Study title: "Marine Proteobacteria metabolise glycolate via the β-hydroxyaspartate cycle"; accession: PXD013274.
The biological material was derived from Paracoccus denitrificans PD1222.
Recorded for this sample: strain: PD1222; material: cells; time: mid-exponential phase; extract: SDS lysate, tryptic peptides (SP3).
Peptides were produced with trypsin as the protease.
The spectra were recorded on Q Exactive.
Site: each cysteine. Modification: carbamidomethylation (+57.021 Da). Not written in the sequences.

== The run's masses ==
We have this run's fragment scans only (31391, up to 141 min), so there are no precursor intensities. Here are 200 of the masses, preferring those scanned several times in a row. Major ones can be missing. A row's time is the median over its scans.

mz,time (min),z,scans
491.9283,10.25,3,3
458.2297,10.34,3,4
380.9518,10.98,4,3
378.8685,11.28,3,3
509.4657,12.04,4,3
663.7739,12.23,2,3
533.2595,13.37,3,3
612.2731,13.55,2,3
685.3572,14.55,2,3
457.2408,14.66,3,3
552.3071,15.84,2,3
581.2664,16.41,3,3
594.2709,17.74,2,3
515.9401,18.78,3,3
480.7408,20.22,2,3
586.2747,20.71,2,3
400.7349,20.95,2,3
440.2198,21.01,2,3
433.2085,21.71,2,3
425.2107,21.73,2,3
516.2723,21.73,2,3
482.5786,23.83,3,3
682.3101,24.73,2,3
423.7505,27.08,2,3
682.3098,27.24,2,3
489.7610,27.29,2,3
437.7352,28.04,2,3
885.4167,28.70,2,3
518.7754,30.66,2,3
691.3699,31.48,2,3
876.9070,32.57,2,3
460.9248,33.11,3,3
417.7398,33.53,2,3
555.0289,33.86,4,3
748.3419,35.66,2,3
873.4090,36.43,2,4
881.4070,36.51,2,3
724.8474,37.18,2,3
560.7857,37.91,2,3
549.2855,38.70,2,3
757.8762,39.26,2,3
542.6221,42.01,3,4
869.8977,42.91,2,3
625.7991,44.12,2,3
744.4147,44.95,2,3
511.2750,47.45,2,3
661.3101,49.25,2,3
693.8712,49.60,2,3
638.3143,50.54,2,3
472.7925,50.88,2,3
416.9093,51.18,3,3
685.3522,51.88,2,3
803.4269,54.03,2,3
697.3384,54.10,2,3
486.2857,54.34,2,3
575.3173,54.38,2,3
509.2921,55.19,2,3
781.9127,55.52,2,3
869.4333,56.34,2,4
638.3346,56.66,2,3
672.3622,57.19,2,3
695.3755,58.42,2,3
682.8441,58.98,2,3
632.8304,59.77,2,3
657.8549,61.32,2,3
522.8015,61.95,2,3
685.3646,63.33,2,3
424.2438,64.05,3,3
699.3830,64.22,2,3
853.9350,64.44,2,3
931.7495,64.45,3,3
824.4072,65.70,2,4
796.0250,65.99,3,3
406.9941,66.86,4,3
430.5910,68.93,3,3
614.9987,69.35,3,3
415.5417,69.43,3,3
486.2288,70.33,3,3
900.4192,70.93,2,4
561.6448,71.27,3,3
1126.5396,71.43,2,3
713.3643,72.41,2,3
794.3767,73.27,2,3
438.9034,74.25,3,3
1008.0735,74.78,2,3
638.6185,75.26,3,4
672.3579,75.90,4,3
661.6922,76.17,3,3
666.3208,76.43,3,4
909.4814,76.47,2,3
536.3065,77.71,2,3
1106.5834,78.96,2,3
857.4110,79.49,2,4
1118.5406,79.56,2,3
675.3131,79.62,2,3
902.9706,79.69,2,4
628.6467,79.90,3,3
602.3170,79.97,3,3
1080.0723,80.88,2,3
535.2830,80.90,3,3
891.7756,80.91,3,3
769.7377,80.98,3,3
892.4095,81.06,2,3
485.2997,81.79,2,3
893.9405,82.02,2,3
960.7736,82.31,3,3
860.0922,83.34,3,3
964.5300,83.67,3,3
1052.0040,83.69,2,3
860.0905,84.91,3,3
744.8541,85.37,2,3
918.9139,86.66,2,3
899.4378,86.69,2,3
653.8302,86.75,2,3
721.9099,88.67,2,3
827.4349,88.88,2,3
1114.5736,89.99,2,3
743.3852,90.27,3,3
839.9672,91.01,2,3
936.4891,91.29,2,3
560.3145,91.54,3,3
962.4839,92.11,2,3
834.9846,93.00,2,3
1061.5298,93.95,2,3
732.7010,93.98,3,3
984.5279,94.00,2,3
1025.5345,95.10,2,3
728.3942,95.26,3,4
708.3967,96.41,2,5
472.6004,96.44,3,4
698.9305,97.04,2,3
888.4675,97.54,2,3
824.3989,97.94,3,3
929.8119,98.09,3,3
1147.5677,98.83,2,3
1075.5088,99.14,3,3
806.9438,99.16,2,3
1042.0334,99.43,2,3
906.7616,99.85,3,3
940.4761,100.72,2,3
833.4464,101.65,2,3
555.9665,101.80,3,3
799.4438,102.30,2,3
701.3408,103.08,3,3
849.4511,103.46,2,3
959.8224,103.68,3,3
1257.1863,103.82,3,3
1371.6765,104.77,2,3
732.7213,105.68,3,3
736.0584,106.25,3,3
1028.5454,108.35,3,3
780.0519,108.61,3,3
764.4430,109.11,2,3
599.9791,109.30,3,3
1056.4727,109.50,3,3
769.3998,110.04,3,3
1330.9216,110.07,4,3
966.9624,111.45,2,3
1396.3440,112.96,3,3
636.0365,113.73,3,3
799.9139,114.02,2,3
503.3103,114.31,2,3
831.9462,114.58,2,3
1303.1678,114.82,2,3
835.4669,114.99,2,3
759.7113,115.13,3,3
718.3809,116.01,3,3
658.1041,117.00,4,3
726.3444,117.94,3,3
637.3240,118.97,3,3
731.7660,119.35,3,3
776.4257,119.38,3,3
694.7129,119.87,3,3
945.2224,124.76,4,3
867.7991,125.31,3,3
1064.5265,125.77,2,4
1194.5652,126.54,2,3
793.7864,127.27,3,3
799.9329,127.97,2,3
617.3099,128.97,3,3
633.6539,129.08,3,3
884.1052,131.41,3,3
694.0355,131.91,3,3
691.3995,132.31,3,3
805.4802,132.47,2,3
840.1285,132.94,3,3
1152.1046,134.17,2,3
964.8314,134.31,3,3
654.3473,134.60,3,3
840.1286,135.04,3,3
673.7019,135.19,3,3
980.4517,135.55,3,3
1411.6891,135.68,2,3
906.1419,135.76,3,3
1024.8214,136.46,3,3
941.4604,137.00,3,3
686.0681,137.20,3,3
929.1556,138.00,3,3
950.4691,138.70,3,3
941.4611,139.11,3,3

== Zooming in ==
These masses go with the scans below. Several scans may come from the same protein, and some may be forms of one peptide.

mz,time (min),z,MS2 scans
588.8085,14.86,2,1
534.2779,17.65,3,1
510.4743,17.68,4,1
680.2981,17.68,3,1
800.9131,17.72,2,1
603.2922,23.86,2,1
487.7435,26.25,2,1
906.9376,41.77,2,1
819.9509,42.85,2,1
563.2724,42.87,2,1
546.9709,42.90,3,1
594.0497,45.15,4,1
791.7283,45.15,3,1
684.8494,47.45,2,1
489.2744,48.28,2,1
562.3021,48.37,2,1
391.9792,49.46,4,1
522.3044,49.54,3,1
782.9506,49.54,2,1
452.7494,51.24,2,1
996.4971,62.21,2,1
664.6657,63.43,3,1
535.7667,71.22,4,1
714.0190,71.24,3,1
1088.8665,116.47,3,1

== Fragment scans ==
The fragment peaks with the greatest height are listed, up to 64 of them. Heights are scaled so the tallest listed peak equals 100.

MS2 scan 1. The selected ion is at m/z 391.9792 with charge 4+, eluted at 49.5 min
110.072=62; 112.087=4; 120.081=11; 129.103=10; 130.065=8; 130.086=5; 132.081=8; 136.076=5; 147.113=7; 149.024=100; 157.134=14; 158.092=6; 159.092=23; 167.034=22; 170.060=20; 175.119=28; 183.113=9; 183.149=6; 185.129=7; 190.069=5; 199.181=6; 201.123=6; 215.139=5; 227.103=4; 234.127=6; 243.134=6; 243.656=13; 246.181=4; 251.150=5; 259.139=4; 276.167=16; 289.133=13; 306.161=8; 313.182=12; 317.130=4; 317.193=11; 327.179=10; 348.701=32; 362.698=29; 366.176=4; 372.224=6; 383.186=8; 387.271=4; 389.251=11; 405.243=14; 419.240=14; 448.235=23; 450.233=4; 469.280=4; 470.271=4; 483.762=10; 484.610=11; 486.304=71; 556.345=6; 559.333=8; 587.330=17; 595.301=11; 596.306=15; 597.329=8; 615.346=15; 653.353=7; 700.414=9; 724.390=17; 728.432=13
Peptide: LAYRPVHLEPLTR
Estimated confidence: very high, 99%
Next best: -
Protein: Succinate dehydrogenase flavoprotein subunit (sdhA, Q59661)
Matched peaks: 486.304 = y4 | 110.072 = immonium H | 175.119 = y1 | 276.167 = y2 | 615.346 = y5 | 157.134 = a2 | 419.240 = b7++ | 243.656 = y4++ | 728.432 = y6 | 389.251 = y3 | 484.610 = y12+++ | 700.414 = b6 | 185.129 = b2 | 372.224 = y3-NH3 | 158.092 = y1-NH3 | 136.076 = immonium Y | 469.280 = y4-NH3 | 112.087 = immonium R-NH3 | 259.139 = y2-NH3

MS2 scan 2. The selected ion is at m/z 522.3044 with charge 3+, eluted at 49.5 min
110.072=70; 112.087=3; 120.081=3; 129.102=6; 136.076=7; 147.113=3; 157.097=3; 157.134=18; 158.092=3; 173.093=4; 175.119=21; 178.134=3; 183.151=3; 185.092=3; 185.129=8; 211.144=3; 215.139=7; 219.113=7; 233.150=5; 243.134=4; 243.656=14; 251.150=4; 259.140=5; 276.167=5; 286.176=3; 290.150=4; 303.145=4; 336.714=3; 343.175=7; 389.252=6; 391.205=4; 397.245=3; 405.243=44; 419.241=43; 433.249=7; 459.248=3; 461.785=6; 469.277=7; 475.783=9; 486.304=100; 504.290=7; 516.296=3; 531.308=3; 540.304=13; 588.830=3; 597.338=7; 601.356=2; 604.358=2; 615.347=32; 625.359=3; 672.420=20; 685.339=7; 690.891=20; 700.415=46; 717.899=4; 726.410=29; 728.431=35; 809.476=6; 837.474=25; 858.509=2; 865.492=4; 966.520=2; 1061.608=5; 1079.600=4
Same neutral mass as scan 1, in a different charge state and at about the same time. The peaks in common include scan 1's b7++, y1, y2, y3, y4, y4++, y5 and y6.
Peptide: LAYRPVHLEPLTR
Estimated confidence: very high, 99%
Next best: -
Protein: Succinate dehydrogenase flavoprotein subunit (sdhA, Q59661)
Matched peaks: 486.304 = y4 | 110.072 = immonium H | 700.415 = b6 | 419.241 = b7++ | 728.431 = y6 | 615.347 = y5 | 726.410 = y12++ | 837.474 = b7 | 175.119 = y1 | 672.420 = a6 | 690.891 = y11++ | 157.134 = a2 | 243.656 = y4++ | 540.304 = b9++ | 475.783 = b8++ | 185.129 = b2 | 469.277 = y4-NH3 | 215.139 = int(LT) | 433.249 = y7++ | 504.290 = b4 | 136.076 = immonium Y | 597.338 = y5-H2O | 809.476 = a7 | 389.252 = y3 | 1061.608 = y9 | 259.140 = y2-NH3 | 276.167 = y2 | 251.150 = int(HL) | 717.899 = y12-NH3++ | 243.134 = int(LE) | 865.492 = y7 | 1079.600 = b9 | 158.092 = y1-NH3 | 588.830 = b10++ | 183.151 = int(PL-CO) | 211.144 = int(PL) | 112.087 = immonium R-NH3 | 516.296 = parent-H2O+++ | 531.308 = y9++

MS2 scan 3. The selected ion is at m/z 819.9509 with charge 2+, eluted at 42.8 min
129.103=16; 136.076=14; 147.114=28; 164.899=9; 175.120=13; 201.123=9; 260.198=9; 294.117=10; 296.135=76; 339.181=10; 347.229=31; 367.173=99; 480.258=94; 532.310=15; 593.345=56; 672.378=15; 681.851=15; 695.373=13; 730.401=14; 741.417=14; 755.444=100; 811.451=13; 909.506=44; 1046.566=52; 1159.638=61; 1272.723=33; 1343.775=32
Peptide: TGHAILHTLYGQSLK
Estimated confidence: very high, 99%
Next best: -
Protein: Succinate dehydrogenase flavoprotein subunit (sdhA, Q59661)
Matched peaks: 367.173 = b4 | 480.258 = b5 | 296.135 = b3 | 593.345 = b6 | 1046.566 = y9 | 909.506 = y8 | 1272.723 = y11 | 1343.775 = y12 | 347.229 = y3 | 147.114 = y1 | 129.103 = y1-H2O | 532.310 = y5 | 681.851 = b13-NH3++ | 730.401 = b7 | 136.076 = immonium Y | 695.373 = y6 | 339.181 = a4 | 260.198 = y2 | 201.123 = int(SL)

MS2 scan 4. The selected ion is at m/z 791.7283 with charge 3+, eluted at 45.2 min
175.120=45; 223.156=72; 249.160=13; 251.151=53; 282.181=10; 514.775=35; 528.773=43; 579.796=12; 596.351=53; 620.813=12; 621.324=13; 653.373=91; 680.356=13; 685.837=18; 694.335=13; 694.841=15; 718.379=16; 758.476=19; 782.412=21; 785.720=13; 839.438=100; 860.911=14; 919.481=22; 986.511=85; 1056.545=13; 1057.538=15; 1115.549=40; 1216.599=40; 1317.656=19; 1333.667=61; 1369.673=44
Peptide: IYQRPFGGHTTEFGEGPPVQR
Estimated confidence: very high, 99%
Next best: -
Protein: Succinate dehydrogenase flavoprotein subunit (sdhA, Q59661)
Matched peaks: 839.438 = y8 | 653.373 = y6 | 986.511 = y9 | 596.351 = y5 | 175.120 = y1 | 1369.673 = b12-H2O | 528.773 = b9++ | 1115.549 = y10 | 1216.599 = y11 | 919.481 = b8 | 782.412 = y7 | 1317.656 = y12 | 685.837 = b12-NH3++ | 694.841 = b12++ isotope | 860.911 = b15++ | 694.335 = b12++ | 785.720 = parent-H2O+++ | 1056.545 = b9 | 249.160 = a2 | 620.813 = b11-H2O++

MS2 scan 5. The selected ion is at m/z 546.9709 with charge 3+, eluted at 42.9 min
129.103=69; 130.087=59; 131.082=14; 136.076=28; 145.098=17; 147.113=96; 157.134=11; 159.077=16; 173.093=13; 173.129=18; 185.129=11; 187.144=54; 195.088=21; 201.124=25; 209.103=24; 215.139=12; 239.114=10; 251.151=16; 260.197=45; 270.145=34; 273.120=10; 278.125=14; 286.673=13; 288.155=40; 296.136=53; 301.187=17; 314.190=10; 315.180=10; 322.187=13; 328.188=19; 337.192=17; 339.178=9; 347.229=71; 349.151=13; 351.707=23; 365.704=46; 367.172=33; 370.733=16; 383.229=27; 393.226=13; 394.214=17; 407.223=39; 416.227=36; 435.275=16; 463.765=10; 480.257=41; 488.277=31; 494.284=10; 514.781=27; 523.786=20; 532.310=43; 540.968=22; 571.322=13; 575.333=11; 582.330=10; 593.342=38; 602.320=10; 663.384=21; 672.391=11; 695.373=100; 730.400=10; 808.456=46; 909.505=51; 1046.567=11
Same neutral mass as scan 3, in a different charge state and at about the same time. Recurring here: that scan's b7, y1, y2, y3, y5, y6, y8 and y9.
Peptide: TGHAILHTLYGQSLK
Estimated confidence: very high, 99%
Next best: -
Protein: Succinate dehydrogenase flavoprotein subunit (sdhA, Q59661)
Matched peaks: 695.373 = y6 | 147.113 = y1 | 347.229 = y3 | 129.103 = y1-H2O | 130.087 = y1-NH3 | 187.144 = int(TL-CO) | 296.136 = b3 | 909.505 = y8 | 808.456 = y7 | 365.704 = b7++ | 260.197 = y2 | 532.310 = y5 | 480.257 = b5 | 407.223 = b8-H2O++ | 593.342 = b6 | 416.227 = b8++ | 367.172 = b4 | 136.076 = immonium Y | 514.781 = y9-H2O++ | 201.124 = int(SL) | 209.103 = int(HA) | 540.968 = parent-H2O+++ | 195.088 = int(GH) | 663.384 = y12-H2O++ | 523.786 = y9++ | 173.129 = int(SL-CO) | 435.275 = int(HAIL) | 159.077 = b2 | 251.151 = int(LH) | 278.125 = b3-H2O | 131.082 = a2 | 349.151 = int(YGQ) | 571.322 = y10-H2O++ | 322.187 = int(HAI) | 215.139 = int(TL) | 185.129 = int(AI) | 672.391 = y12++ | 157.134 = int(AI-CO) | 1046.567 = y9 | 575.333 = b6-H2O | 730.400 = b7 | 494.284 = y13+++ | 273.120 = int(GQS) | 239.114 = int(HT) | 463.765 = b9-H2O++ | 339.178 = a4

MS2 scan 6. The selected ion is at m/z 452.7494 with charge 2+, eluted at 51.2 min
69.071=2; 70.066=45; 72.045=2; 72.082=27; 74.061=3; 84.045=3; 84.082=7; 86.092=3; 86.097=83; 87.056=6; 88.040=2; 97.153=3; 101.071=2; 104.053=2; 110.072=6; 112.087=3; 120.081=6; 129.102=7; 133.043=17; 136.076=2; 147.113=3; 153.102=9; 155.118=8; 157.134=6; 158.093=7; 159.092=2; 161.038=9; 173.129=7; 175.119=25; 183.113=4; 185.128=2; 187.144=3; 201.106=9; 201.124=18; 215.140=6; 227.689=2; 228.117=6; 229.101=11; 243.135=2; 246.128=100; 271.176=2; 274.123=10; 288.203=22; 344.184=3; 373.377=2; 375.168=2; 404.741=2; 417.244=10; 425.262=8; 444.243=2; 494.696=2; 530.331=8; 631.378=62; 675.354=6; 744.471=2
Peptide: CITIEIR
Estimated confidence: very high, 99%
Next best: -
Protein: Succinate dehydrogenase flavoprotein subunit (sdhA, Q59661)
Matched peaks: 246.128 = a2 | 86.097 = immonium L/I | 631.378 = y5 | 175.119 = y1 | 288.203 = y2 | 133.043 = a1 | 417.244 = y3 | 274.123 = b2 | 530.331 = y4 | 158.093 = y1-NH3 | 215.140 = int(IT) | 187.144 = int(IT-CO) | 84.045 = immonium E-H2O | 74.061 = immonium T | 344.184 = int(TIE) | 112.087 = immonium R-NH3 | 375.168 = b3 | 744.471 = y6 | 243.135 = int(IE) | 271.176 = y2-NH3

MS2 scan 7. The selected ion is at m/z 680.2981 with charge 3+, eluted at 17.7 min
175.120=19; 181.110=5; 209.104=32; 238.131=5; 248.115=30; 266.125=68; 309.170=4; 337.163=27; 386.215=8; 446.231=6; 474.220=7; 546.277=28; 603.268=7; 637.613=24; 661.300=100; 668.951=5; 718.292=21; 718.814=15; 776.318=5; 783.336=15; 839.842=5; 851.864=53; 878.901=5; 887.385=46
Peptide: GAHAHEDYPERDDANWR
Estimated confidence: very high, 99%
Next best: -
Protein: Succinate dehydrogenase flavoprotein subunit (sdhA, Q59661)
Matched peaks: 661.300 = y5 | 266.125 = b3 | 851.864 = y13++ | 887.385 = y14++ | 209.104 = int(AH) | 248.115 = b3-H2O | 546.277 = y4 | 337.163 = b4 | 637.613 = y15+++ | 718.292 = b7 | 175.120 = y1 | 718.814 = y11++ | 783.336 = y12++ | 474.220 = b5 | 603.268 = b6 | 238.131 = a3 | 839.842 = b15++ | 181.110 = int(AH-CO)

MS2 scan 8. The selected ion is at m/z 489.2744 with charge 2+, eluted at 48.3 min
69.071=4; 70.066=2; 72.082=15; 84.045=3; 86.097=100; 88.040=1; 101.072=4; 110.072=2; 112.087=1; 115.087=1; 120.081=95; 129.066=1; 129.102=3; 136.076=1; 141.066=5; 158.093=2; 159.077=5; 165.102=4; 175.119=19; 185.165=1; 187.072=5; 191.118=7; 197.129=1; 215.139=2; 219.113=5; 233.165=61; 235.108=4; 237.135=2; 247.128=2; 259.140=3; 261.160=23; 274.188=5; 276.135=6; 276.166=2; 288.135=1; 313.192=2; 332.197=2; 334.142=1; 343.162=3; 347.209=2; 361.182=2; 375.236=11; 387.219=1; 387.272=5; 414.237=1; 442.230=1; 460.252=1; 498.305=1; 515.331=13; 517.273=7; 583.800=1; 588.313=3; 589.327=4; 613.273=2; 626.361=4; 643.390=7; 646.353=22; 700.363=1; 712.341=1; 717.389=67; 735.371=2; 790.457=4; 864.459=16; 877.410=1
Peptide: IFAGVDVTR
Estimated confidence: very high, 99%
Next best: -
Protein: Succinate dehydrogenase flavoprotein subunit (sdhA, Q59661)
Matched peaks: 86.097 = immonium L/I | 120.081 = immonium F | 717.389 = y7 | 233.165 = a2 | 261.160 = b2 | 646.353 = y6 | 175.119 = y1 | 864.459 = y8 | 72.082 = immonium V | 375.236 = y3 | 191.118 = int(FA-CO) | 276.135 = int(FAG) | 219.113 = int(FA) | 589.327 = y5 | 101.072 = int(AG-CO) | 259.140 = y2-NH3 | 343.162 = int(AGVD) | 158.093 = y1-NH3 | 332.197 = b3 | 276.166 = y2 | 112.087 = immonium R-NH3 | 88.040 = immonium D | 700.363 = y7-NH3 | 129.066 = int(AG)

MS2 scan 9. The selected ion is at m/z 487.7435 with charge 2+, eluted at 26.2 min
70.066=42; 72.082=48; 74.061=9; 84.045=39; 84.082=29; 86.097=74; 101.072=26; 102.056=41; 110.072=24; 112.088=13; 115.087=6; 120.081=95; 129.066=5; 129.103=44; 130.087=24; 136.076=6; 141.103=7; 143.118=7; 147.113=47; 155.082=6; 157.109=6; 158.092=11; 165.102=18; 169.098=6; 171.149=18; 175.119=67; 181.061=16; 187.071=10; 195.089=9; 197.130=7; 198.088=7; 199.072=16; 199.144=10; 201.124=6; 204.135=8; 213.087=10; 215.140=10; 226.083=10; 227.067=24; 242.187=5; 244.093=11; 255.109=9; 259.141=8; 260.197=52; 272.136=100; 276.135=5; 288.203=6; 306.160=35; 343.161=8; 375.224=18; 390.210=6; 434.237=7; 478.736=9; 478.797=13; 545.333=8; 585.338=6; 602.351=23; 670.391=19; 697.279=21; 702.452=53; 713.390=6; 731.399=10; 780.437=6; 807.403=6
Peptide: QDEGGIDLK
Estimated confidence: very high, 99%
Next best: -
Protein: Succinate dehydrogenase flavoprotein subunit (sdhA, Q59661)
Matched peaks: 86.097 = immonium L/I | 260.197 = y2 | 147.113 = y1 | 129.103 = y1-H2O | 102.056 = immonium E | 84.045 = immonium E-H2O | 84.082 = immonium K-NH3 | 101.072 = a1 | 130.087 = y1-NH3 | 227.067 = b2-NH3 | 602.351 = y6 | 697.279 = b7-H2O | 375.224 = y3 | 244.093 = b2 | 731.399 = y7 | 226.083 = b2-H2O | 478.736 = parent-H2O++ | 545.333 = y5 | 343.161 = int(GGID) | 713.390 = y7-H2O | 242.187 = y2-H2O

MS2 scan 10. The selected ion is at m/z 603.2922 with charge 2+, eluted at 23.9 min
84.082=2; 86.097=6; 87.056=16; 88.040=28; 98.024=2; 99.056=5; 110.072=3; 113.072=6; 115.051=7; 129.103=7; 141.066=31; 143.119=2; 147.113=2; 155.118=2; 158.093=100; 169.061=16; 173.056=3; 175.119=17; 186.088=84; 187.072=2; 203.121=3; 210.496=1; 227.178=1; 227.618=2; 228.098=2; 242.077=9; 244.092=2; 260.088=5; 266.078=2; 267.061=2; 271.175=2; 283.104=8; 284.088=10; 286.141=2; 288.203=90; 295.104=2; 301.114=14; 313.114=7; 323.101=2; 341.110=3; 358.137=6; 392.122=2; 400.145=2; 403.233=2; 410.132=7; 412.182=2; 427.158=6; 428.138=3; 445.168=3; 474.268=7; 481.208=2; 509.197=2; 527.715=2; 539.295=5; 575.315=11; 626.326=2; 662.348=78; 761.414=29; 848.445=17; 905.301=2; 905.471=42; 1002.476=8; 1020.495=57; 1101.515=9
Peptide: NADGSVSTADLR
Estimated confidence: very high, 99%
Next best: -
Protein: Succinate dehydrogenase flavoprotein subunit (sdhA, Q59661)
Matched peaks: 158.093 = a2 | 288.203 = y2 | 186.088 = b2 | 662.348 = y6 | 1020.495 = y10 | 905.471 = y9 | 761.414 = y7 | 88.040 = immonium D | 848.445 = y8 | 175.119 = y1 | 169.061 = b2-NH3 | 87.056 = a1 | 301.114 = b3 | 575.315 = y5 | 284.088 = b3-NH3 | 242.077 = int(DGS-H2O) | 283.104 = b3-H2O | 474.268 = y4 | 358.137 = b4 | 86.097 = immonium L/I | 427.158 = b5-H2O | 260.088 = int(DGS) | 445.168 = b5 | 341.110 = b4-NH3 | 428.138 = b5-NH3 | 173.056 = int(DG) | 187.072 = int(AD) | 271.175 = y2-NH3 | 403.233 = y3 | 244.092 = int(ADG)

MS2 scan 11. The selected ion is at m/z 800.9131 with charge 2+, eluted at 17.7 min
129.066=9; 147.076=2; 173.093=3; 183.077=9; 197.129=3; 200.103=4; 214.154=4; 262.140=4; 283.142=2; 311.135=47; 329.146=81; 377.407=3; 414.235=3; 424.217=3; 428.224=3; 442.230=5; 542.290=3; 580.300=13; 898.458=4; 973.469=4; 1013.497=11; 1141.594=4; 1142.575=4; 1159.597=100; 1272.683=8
Peptide: EAQIPTTNKEQVDK
Estimated confidence: low, 60%
Next best: something else (low, 40%)
Protein: Succinate dehydrogenase flavoprotein subunit (sdhA, Q59661), if the peptide is right
Matched peaks: 1159.597 = y10 | 329.146 = b3 | 311.135 = b3-H2O | 580.300 = y10++ | 183.077 = b2-H2O | 1272.683 = y11 | 442.230 = b4 | 200.103 = int(AQ) | 1142.575 = y10-NH3 | 262.140 = y2 | 1141.594 = y10-H2O | 173.093 = a2 | 414.235 = a4 | 424.217 = b4-H2O | 542.290 = int(PTTNK)

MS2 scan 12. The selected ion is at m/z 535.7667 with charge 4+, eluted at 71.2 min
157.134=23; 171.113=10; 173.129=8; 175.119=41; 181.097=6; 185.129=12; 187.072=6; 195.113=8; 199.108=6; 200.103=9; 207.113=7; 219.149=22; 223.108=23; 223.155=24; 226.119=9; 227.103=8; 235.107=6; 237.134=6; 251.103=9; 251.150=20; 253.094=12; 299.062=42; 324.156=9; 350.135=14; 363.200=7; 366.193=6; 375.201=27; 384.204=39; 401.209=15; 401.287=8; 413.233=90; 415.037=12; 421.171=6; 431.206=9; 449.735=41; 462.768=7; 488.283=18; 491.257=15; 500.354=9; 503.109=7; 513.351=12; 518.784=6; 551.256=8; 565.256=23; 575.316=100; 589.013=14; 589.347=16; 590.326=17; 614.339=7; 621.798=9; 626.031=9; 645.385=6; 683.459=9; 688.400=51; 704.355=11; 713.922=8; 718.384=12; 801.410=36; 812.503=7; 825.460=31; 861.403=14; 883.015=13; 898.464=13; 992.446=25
Peptide: DHMHLNLMHLPPESLAER
Estimated confidence: very high, 99%
Next best: -
Protein: Succinate dehydrogenase flavoprotein subunit (sdhA, Q59661)
Matched peaks: 575.316 = y5 | 175.119 = y1 | 449.735 = y8++ | 801.410 = y7 | 375.201 = y3 | 992.446 = b8 | 565.256 = b9++ | 488.283 = y4 | 401.209 = y7++ | 861.403 = b7 | 898.464 = y8 | 253.094 = b2 | 704.355 = y6 | 431.206 = b7++ | 324.156 = int(PPE) | 621.798 = b10++

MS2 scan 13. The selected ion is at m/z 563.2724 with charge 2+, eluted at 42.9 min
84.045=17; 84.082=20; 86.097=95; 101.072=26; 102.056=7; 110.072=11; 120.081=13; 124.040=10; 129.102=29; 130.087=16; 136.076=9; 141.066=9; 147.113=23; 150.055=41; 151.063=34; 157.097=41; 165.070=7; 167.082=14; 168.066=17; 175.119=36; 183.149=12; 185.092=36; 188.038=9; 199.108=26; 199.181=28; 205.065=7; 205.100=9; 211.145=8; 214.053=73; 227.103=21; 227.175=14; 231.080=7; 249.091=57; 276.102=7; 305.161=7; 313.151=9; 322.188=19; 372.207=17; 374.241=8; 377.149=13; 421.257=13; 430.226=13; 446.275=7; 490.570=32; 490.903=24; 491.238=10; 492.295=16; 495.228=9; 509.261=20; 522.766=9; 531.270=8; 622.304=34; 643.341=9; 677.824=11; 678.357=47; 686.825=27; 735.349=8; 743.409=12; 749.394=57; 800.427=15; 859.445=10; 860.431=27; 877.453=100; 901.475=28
Peptide: TM[Oxidation]QADAAVFR
Estimated confidence: very high, 99%
Next best: -
Protein: Succinate dehydrogenase flavoprotein subunit (sdhA, Q59661)
Matched peaks: 877.453 = y8 | 249.091 = b2 | 749.394 = y7 | 678.357 = y6 | 175.119 = y1 | 185.092 = b2-CH4SO | 860.431 = y8-NH3 | 101.072 = immonium Q | 322.188 = y2 | 84.045 = immonium Q-NH3 | 492.295 = y4 | 430.226 = y8-H2O++ | 377.149 = b3 | 120.081 = immonium F | 421.257 = y3 | 859.445 = y8-H2O | 313.151 = b3-CH4SO | 531.270 = parent-CH4SO++ | 305.161 = y2-NH3 | 231.080 = b2-H2O

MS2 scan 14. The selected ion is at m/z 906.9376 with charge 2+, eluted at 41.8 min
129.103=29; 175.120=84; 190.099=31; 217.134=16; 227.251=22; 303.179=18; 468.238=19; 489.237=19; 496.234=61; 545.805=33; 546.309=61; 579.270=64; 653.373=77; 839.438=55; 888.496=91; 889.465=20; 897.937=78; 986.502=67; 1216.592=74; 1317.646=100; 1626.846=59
Relative to scan 4, this peptide measures about 560.30 Da lighter. Recurring here: that scan's y1, y6, y8, y9, y11 and y12. Moved by the same mass: that scan's b9 to 496.234 (b5 here).
Peptide: PFGGHTTEFGEGPPVQR
Estimated confidence: high, 90%
Next best: -
Protein: Succinate dehydrogenase flavoprotein subunit (sdhA, Q59661)
Matched peaks: 1317.646 = y12 | 175.120 = y1 | 897.937 = parent-H2O++ | 653.373 = y6 | 1216.592 = y11 | 986.502 = y9 | 579.270 = b6-H2O | 496.234 = b5 | 839.438 = y8 | 468.238 = a5 | 303.179 = y2 | 217.134 = a2

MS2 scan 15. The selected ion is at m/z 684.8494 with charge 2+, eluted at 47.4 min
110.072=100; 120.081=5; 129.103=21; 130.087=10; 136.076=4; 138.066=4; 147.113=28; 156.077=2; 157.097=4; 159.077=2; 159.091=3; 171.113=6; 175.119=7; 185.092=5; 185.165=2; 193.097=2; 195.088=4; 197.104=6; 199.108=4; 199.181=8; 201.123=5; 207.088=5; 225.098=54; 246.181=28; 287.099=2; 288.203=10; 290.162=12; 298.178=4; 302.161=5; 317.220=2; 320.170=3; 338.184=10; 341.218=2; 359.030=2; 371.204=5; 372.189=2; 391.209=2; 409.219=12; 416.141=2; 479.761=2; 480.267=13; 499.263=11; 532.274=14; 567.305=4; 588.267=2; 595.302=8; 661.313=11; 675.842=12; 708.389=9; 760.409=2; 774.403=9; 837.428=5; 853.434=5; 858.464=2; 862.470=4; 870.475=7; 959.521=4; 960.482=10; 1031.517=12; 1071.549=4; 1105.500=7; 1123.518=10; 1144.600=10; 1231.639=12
Peptide: HSLAWIEGNDVK
Estimated confidence: very high, 99%
Next best: -
Protein: Succinate dehydrogenase flavoprotein subunit (sdhA, Q59661)
Matched peaks: 110.072 = immonium H | 225.098 = b2 | 147.113 = y1 | 246.181 = y2 | 129.103 = y1-H2O | 532.274 = y5 | 1031.517 = y9 | 1231.639 = y11 | 675.842 = parent-H2O++ | 409.219 = b4 | 661.313 = y6 | 130.087 = y1-NH3 | 960.482 = y8 | 1144.600 = y10 | 338.184 = b3 | 1123.518 = b10 | 774.403 = y7 | 708.389 = b6 | 595.302 = b5 | 1105.500 = b10-H2O | 197.104 = a2 | 837.428 = b7 | 207.088 = b2-H2O | 201.123 = int(SL) | 567.305 = a5 | 159.091 = immonium W | 320.170 = b3-H2O | 287.099 = int(GND) | 391.209 = b4-H2O | 416.141 = int(EGND)

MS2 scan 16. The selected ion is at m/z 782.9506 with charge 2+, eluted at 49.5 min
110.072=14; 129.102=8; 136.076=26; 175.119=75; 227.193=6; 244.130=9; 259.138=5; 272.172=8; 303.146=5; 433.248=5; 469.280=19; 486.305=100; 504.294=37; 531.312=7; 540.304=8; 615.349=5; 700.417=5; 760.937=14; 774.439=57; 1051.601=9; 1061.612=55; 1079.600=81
Same neutral mass as scan 1, in a different charge state and at about the same time. Recurring here: scan 1's b6, y1, y4 and y5.
Peptide: LAYRPVHLEPLTR
Estimated confidence: high, 90%
Next best: -
Protein: Succinate dehydrogenase flavoprotein subunit (sdhA, Q59661)
Matched peaks: 486.305 = y4 | 1079.600 = b9 | 175.119 = y1 | 774.439 = parent-NH3++ | 1061.612 = y9 | 504.294 = b4 | 136.076 = immonium Y | 469.280 = y4-NH3 | 110.072 = immonium H | 1051.601 = a9 | 540.304 = b9++ | 531.312 = y9++ | 259.138 = y2-NH3 | 433.248 = y7++ | 615.349 = y5 | 700.417 = b6

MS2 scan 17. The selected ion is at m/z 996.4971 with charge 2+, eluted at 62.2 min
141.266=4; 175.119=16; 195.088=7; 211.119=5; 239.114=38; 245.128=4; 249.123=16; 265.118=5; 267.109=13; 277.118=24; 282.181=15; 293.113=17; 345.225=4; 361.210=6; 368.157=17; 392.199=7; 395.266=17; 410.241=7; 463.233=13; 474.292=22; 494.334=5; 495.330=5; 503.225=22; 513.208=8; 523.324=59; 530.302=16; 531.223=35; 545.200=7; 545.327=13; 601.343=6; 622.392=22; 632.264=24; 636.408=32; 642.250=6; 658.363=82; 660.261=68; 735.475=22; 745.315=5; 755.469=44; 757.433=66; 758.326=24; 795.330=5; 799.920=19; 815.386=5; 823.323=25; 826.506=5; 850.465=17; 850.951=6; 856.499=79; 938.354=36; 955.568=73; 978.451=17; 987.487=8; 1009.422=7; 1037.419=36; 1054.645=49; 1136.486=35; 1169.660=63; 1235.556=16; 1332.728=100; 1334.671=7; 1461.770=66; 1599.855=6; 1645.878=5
Peptide: YETHEYDVVVVGAGGAGLR
Estimated confidence: very high, 99%
Next best: -
Protein: Succinate dehydrogenase flavoprotein subunit (sdhA, Q59661)
Matched peaks: 1332.728 = y14 | 658.363 = y8 | 856.499 = y10 | 955.568 = y11 | 660.261 = b5 | 757.433 = y9 | 1461.770 = y15 | 1169.660 = y13 | 1054.645 = y12 | 239.114 = int(TH) | 1037.419 = b8 | 938.354 = b7 | 531.223 = b4 | 1136.486 = b9 | 823.323 = b6 | 632.264 = a5 | 503.225 = a4 | 799.920 = y16++ | 368.157 = int(ETH) | 293.113 = b2 | 1235.556 = b10 | 175.119 = y1 | 530.302 = y6 | 267.109 = int(HE) | 987.487 = parent-H2O++ | 513.208 = b4-H2O | 545.200 = int(HEYD) | 1009.422 = a8 | 601.343 = y7 | 642.250 = b5-H2O | 795.330 = a6 | 265.118 = a2 | 211.119 = int(TH-CO) | 815.386 = b16-H2O++ | 345.225 = y3

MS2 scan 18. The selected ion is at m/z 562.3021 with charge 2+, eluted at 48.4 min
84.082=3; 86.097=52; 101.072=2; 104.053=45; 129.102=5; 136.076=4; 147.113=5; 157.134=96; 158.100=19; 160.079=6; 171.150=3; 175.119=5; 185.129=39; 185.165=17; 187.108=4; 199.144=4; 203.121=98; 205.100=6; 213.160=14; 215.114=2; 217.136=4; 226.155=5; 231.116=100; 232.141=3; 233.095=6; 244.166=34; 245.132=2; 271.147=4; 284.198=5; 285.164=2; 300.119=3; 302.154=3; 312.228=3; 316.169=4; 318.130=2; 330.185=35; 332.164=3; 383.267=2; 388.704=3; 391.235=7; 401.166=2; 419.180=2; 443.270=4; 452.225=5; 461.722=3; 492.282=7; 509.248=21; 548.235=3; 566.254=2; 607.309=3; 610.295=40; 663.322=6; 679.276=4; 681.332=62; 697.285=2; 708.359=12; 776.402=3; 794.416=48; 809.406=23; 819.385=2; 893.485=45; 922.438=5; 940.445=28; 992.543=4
Peptide: MVVLATGGYGR
Estimated confidence: very high, 99%
Next best: -
Protein: Succinate dehydrogenase flavoprotein subunit (sdhA, Q59661)
Matched peaks: 231.116 = b2 | 203.121 = a2 | 157.134 = int(LA-CO) | 681.332 = y7 | 86.097 = immonium L/I | 794.416 = y8 | 104.053 = immonium M | 893.485 = y9 | 610.295 = y6 | 185.129 = int(LA) | 330.185 = b3 | 509.248 = y5 | 185.165 = int(VL-CO) | 213.160 = int(VL) | 663.322 = y7-H2O | 175.119 = y1 | 452.225 = y4 | 284.198 = int(VLA) | 199.144 = int(VV) | 443.270 = b4 | 136.076 = immonium Y | 312.228 = int(VVL) | 232.141 = y2 | 776.402 = y8-H2O | 171.150 = int(VV-CO) | 388.704 = y8-H2O++ | 332.164 = y7-H2O++ | 215.114 = y2-NH3 | 383.267 = int(VVLA)

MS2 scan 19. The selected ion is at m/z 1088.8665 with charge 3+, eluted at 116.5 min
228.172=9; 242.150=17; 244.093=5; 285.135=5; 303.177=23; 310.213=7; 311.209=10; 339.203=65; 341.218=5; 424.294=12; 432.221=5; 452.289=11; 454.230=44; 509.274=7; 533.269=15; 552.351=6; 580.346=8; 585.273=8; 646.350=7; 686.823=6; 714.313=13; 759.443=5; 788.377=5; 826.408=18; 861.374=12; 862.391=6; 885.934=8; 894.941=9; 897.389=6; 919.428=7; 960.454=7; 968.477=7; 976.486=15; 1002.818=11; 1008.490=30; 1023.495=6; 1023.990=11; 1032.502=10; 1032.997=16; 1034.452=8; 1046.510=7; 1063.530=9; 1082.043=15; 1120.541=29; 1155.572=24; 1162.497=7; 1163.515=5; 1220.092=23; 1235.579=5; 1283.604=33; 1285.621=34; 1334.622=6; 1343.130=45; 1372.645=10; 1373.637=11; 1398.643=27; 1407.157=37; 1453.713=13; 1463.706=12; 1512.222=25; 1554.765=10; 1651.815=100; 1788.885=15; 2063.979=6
Peptide: AGLPLQDMEFVQFHPTGIYGSGCLITEGAR
Estimated confidence: very high, 99%
Next best: -
Protein: Succinate dehydrogenase flavoprotein subunit (sdhA, Q59661)
Matched peaks: 1651.815 = y16 | 339.203 = b4 | 1343.130 = y24++ | 454.230 = int(PLQD) | 1407.157 = y25++ | 1285.621 = y23++ | 1283.604 = y12 | 1008.490 = y27+++ | 1120.541 = y11 | 1398.643 = y25-NH3++ | 1512.222 = y27++ | 1155.572 = y21++ | 1220.092 = y22++ | 303.177 = y3 | 826.408 = b8 | 242.150 = b3 | 1032.997 = y19++ isotope | 1788.885 = y17 | 976.486 = y9 | 533.269 = y5 | 1082.043 = y20++ | 714.313 = int(PLQDME) | 1453.713 = y14 | 424.294 = a5 | 1463.706 = y26++ | 452.289 = b5 | 1023.990 = y19-NH3++ | 311.209 = a4 | 1554.765 = y15 | 1032.502 = y19++ | 894.941 = y17++ | 1063.530 = y10 | 585.273 = int(PLQDM) | 580.346 = b6 | 885.934 = y17-H2O++ | 646.350 = y6 | 968.477 = y18++ | 1334.622 = y24-NH3++ | 1023.495 = y19-H2O++ | 552.351 = a6 | 2063.979 = y19 | 285.135 = int(FH) | 244.093 = int(QD) | 432.221 = y4 | 759.443 = y7

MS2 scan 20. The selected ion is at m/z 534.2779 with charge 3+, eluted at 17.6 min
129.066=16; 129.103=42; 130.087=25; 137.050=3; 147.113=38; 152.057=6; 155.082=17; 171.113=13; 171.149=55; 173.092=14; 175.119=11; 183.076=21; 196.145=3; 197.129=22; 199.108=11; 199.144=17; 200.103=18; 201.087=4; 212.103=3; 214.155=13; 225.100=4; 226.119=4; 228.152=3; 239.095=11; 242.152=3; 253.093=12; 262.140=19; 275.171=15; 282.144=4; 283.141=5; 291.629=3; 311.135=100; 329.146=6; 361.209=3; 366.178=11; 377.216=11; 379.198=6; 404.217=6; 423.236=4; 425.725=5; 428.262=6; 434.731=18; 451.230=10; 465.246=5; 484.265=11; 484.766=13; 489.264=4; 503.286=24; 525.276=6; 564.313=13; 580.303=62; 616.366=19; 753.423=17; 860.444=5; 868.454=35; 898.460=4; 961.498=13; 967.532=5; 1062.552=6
Peptide: EAQIPTTNKEQVDK
Estimated confidence: very high, 99%
Next best: -
Protein: Succinate dehydrogenase flavoprotein subunit (sdhA, Q59661)
Matched peaks: 311.135 = b3-H2O | 580.303 = y10++ | 129.103 = y1-H2O | 147.113 = y1 | 130.087 = y1-NH3 | 183.076 = b2-H2O | 262.140 = y2 | 173.092 = a2 | 961.498 = y8 | 329.146 = b3 | 1062.552 = y9 | 860.444 = y7 | 201.087 = b2 | 489.264 = y4 | 361.209 = y3
Looks chimeric with: VVDHIVEGAK [z=2] - 199.144 = b2 | 275.171 = y3 | 404.217 = y4 | 451.230 = b4 | 503.286 = y5 | 564.313 = b5 | 616.366 = y6 | 753.423 = y7 | 868.454 = y8

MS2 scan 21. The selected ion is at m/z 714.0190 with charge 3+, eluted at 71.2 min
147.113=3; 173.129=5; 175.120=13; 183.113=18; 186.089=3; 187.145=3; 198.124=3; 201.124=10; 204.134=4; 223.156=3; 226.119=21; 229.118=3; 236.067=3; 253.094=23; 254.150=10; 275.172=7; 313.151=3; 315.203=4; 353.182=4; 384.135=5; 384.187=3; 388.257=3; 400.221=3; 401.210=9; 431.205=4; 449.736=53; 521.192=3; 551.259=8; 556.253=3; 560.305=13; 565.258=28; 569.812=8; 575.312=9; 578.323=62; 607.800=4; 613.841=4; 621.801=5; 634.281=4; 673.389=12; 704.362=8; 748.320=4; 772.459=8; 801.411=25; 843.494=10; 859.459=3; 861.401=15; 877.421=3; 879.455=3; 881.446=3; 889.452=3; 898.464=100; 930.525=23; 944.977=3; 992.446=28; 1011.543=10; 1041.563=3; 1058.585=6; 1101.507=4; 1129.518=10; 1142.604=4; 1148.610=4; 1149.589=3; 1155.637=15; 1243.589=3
The same neutral mass as scan 12, at another charge and at about the same time. The peaks in common include scan 12's b10++, y1, y5, y6, y7, y7++, y8 and y8++.
Peptide: DHMHLNLMHLPPESLAER
Estimated confidence: very high, 99%
Next best: -
Protein: Succinate dehydrogenase flavoprotein subunit (sdhA, Q59661)
Matched peaks: 898.464 = y8 | 449.736 = y8++ | 992.446 = b8 | 565.258 = b9++ | 801.411 = y7 | 253.094 = b2 | 183.113 = int(SL-H2O) | 861.401 = b7 | 175.120 = y1 | 1011.543 = y9 | 201.124 = int(SL) | 1129.518 = b9 | 401.210 = y7++ | 575.312 = y5 | 704.362 = y6 | 384.135 = b3 | 173.129 = int(SL-CO) | 621.801 = b10++ | 431.205 = b7++ | 748.320 = b6 | 1148.610 = y10 | 1101.507 = a9 | 634.281 = b5 | 881.446 = y8-NH3 | 556.253 = b9-H2O++ | 521.192 = b4

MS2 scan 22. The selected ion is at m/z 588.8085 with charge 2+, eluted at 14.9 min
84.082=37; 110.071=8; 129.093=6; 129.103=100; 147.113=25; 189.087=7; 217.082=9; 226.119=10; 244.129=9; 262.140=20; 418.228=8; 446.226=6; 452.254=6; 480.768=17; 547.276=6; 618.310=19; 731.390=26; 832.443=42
Peptide: TDKTLAEGVDK
Estimated confidence: very high, 99%
Next best: -
Protein: Succinate dehydrogenase flavoprotein subunit (sdhA, Q59661)
Matched peaks: 129.103 = y1-H2O | 832.443 = y8 | 84.082 = immonium K-NH3 | 731.390 = y7 | 147.113 = y1 | 262.140 = y2 | 618.310 = y6 | 480.768 = y9++ | 244.129 = y2-H2O | 217.082 = b2 | 418.228 = y4 | 189.087 = a2 | 446.226 = b4 | 547.276 = y5

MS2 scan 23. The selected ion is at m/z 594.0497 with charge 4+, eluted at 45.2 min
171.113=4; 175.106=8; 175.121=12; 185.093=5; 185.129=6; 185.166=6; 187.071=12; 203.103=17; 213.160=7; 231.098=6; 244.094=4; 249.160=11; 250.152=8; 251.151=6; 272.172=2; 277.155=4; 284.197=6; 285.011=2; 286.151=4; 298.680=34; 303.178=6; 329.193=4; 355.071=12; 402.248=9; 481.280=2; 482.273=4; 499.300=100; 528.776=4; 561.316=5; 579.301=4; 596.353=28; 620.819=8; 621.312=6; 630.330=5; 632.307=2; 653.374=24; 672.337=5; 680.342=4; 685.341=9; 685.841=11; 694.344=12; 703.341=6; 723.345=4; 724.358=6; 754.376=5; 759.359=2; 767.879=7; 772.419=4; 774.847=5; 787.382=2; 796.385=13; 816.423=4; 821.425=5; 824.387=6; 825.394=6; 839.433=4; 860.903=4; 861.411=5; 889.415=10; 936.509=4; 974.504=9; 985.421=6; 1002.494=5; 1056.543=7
Same neutral mass as scan 4, in a different charge state and at about the same time. Recurring here: that scan's b9, b9++, b12++, b15++, y1, y5, y6 and y8.
Peptide: IYQRPFGGHTTEFGEGPPVQR
Estimated confidence: very high, 99%
Next best: -
Protein: Succinate dehydrogenase flavoprotein subunit (sdhA, Q59661)
Matched peaks: 499.300 = y4 | 298.680 = y5++ | 596.353 = y5 | 653.374 = y6 | 203.103 = int(TT) | 796.385 = b14++ | 175.121 = y1 | 187.071 = int(GE) | 694.344 = b12++ | 249.160 = a2 | 685.841 = b12-NH3++ | 889.415 = b16++ | 685.341 = b12-H2O++ | 402.248 = y3 | 620.819 = b11-H2O++ | 250.152 = y4++ | 1056.543 = b9 | 767.879 = b13++ | 303.178 = y2 | 231.098 = int(TE) | 621.312 = b11-NH3++ | 861.411 = b15++ isotope | 561.316 = b4 | 821.425 = y8-H2O | 185.093 = int(TT-H2O) | 482.273 = y4-NH3 | 528.776 = b9++ | 286.151 = y2-NH3 | 839.433 = y8 | 579.301 = b10++ | 244.094 = int(GEG) | 277.155 = b2 | 860.903 = b15++ | 759.359 = b13-NH3++ | 787.382 = b14-H2O++

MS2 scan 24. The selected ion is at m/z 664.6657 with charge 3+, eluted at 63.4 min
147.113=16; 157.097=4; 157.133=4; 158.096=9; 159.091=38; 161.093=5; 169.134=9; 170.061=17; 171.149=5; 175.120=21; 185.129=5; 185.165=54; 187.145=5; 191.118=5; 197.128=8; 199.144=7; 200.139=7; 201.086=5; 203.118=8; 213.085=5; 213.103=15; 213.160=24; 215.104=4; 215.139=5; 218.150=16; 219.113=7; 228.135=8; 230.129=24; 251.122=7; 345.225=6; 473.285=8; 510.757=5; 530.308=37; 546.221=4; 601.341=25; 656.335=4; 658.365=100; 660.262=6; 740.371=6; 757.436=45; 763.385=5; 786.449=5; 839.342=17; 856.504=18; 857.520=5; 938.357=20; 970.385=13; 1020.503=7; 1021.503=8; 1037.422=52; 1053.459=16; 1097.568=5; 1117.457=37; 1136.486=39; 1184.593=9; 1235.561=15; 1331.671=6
The same neutral mass as scan 17, at another charge. Shared peaks include that scan's b10, y1, y3, y6, y7, y8, y9 and y10.
Peptide: YETHEYDVVVVGAGGAGLR
Estimated confidence: very high, 99%
Next best: -
Protein: Succinate dehydrogenase flavoprotein subunit (sdhA, Q59661)
Matched peaks: 658.365 = y8 | 1037.422 = b8 | 757.436 = y9 | 1136.486 = b9 | 530.308 = y6 | 601.341 = y7 | 175.120 = y1 | 938.357 = b7 | 856.504 = y10 | 1235.561 = b10 | 228.135 = int(VGA) | 473.285 = y5 | 199.144 = int(VV) | 345.225 = y3 | 660.262 = b5 | 171.149 = int(VV-CO) | 157.097 = int(VG) | 215.104 = int(DV)

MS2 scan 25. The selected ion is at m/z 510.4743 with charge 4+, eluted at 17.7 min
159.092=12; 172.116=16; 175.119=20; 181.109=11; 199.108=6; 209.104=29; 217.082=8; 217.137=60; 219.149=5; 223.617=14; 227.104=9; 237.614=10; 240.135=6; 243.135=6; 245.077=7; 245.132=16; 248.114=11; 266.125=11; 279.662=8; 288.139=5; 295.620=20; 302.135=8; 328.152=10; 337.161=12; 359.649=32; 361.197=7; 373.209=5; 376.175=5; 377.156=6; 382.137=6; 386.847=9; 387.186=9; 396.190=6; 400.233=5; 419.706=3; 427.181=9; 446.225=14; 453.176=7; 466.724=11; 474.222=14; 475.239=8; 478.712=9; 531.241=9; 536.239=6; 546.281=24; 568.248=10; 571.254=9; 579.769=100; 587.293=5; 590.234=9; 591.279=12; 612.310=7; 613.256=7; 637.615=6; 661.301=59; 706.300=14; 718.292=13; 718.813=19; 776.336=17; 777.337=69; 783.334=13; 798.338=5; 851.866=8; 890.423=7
The same neutral mass as scan 7, at another charge and at about the same time. Recurring here: that scan's b7, y1, y4, y5, y11++, y12++, y13++ and y15+++.
Peptide: GAHAHEDYPERDDANWR
Estimated confidence: very high, 99%
Next best: -
Protein: Succinate dehydrogenase flavoprotein subunit (sdhA, Q59661)
Matched peaks: 579.769 = y9++ | 661.301 = y5 | 359.649 = b7++ | 209.104 = int(AH) | 546.281 = y4 | 175.119 = y1 | 718.813 = y11++ | 776.336 = y6 | 446.225 = a5 | 474.222 = b5 | 783.334 = y12++ | 718.292 = b7 | 159.092 = immonium W | 337.161 = b4 | 266.125 = b3 | 466.724 = y7++ | 181.109 = int(AH-CO) | 248.114 = b3-H2O | 568.248 = y13+++ | 237.614 = b5++ | 531.241 = y8++ | 227.104 = int(PE) | 386.847 = y9+++ | 571.254 = y9-NH3++ | 475.239 = y3 | 302.135 = b6++ | 217.082 = int(ED-CO) | 851.866 = y13++ | 613.256 = int(PERDD) | 245.077 = int(ED) | 453.176 = int(AHED) | 361.197 = y2 | 382.137 = int(HED) | 199.108 = int(PE-CO) | 637.615 = y15+++

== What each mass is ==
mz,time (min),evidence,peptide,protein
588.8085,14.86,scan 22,TDKTLAEGVDK,sdhA
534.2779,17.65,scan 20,EAQIPTTNKEQVDK,sdhA
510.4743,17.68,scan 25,GAHAHEDYPERDDANWR,sdhA
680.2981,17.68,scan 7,GAHAHEDYPERDDANWR,sdhA
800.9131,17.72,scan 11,EAQIPTTNKEQVDK (uncertain),"sdhA, if the peptide is right"
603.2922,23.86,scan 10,NADGSVSTADLR,sdhA
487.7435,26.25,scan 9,QDEGGIDLK,sdhA
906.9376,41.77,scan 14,PFGGHTTEFGEGPPVQR,sdhA
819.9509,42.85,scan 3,TGHAILHTLYGQSLK,sdhA
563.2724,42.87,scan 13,TM[Oxidation]QADAAVFR,sdhA
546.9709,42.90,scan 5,TGHAILHTLYGQSLK,sdhA
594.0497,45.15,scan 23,IYQRPFGGHTTEFGEGPPVQR,sdhA
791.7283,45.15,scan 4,IYQRPFGGHTTEFGEGPPVQR,sdhA
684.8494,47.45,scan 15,HSLAWIEGNDVK,sdhA
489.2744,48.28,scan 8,IFAGVDVTR,sdhA
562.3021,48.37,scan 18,MVVLATGGYGR,sdhA
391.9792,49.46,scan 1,LAYRPVHLEPLTR,sdhA
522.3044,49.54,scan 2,LAYRPVHLEPLTR,sdhA
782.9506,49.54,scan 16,LAYRPVHLEPLTR,sdhA
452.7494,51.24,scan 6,CITIEIR,sdhA
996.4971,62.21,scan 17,YETHEYDVVVVGAGGAGLR,sdhA
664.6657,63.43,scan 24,YETHEYDVVVVGAGGAGLR,sdhA
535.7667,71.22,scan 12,DHMHLNLMHLPPESLAER,sdhA
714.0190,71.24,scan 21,DHMHLNLMHLPPESLAER,sdhA
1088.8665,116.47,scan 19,AGLPLQDMEFVQFHPTGIYGSGCLITEGAR,sdhA

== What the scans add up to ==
- Scans 1, 2, 3, 4, 5, 6, 7, 8, 9, 10, 12, 13, 14, 15, 16, 17, 18, 19, 20, 21, 22, 23, 24 and 25: 17 peptides of Succinate dehydrogenase flavoprotein subunit (sdhA, Q59661). These scans cover residues 6-24, 117-137, 145-159, 200-210, 232-261, 295-301, 311-328, 338-346, 428-441, 451-462, 468-488, 540-556 and 558-591 of its 600 residues. Scan 11 may belong here too.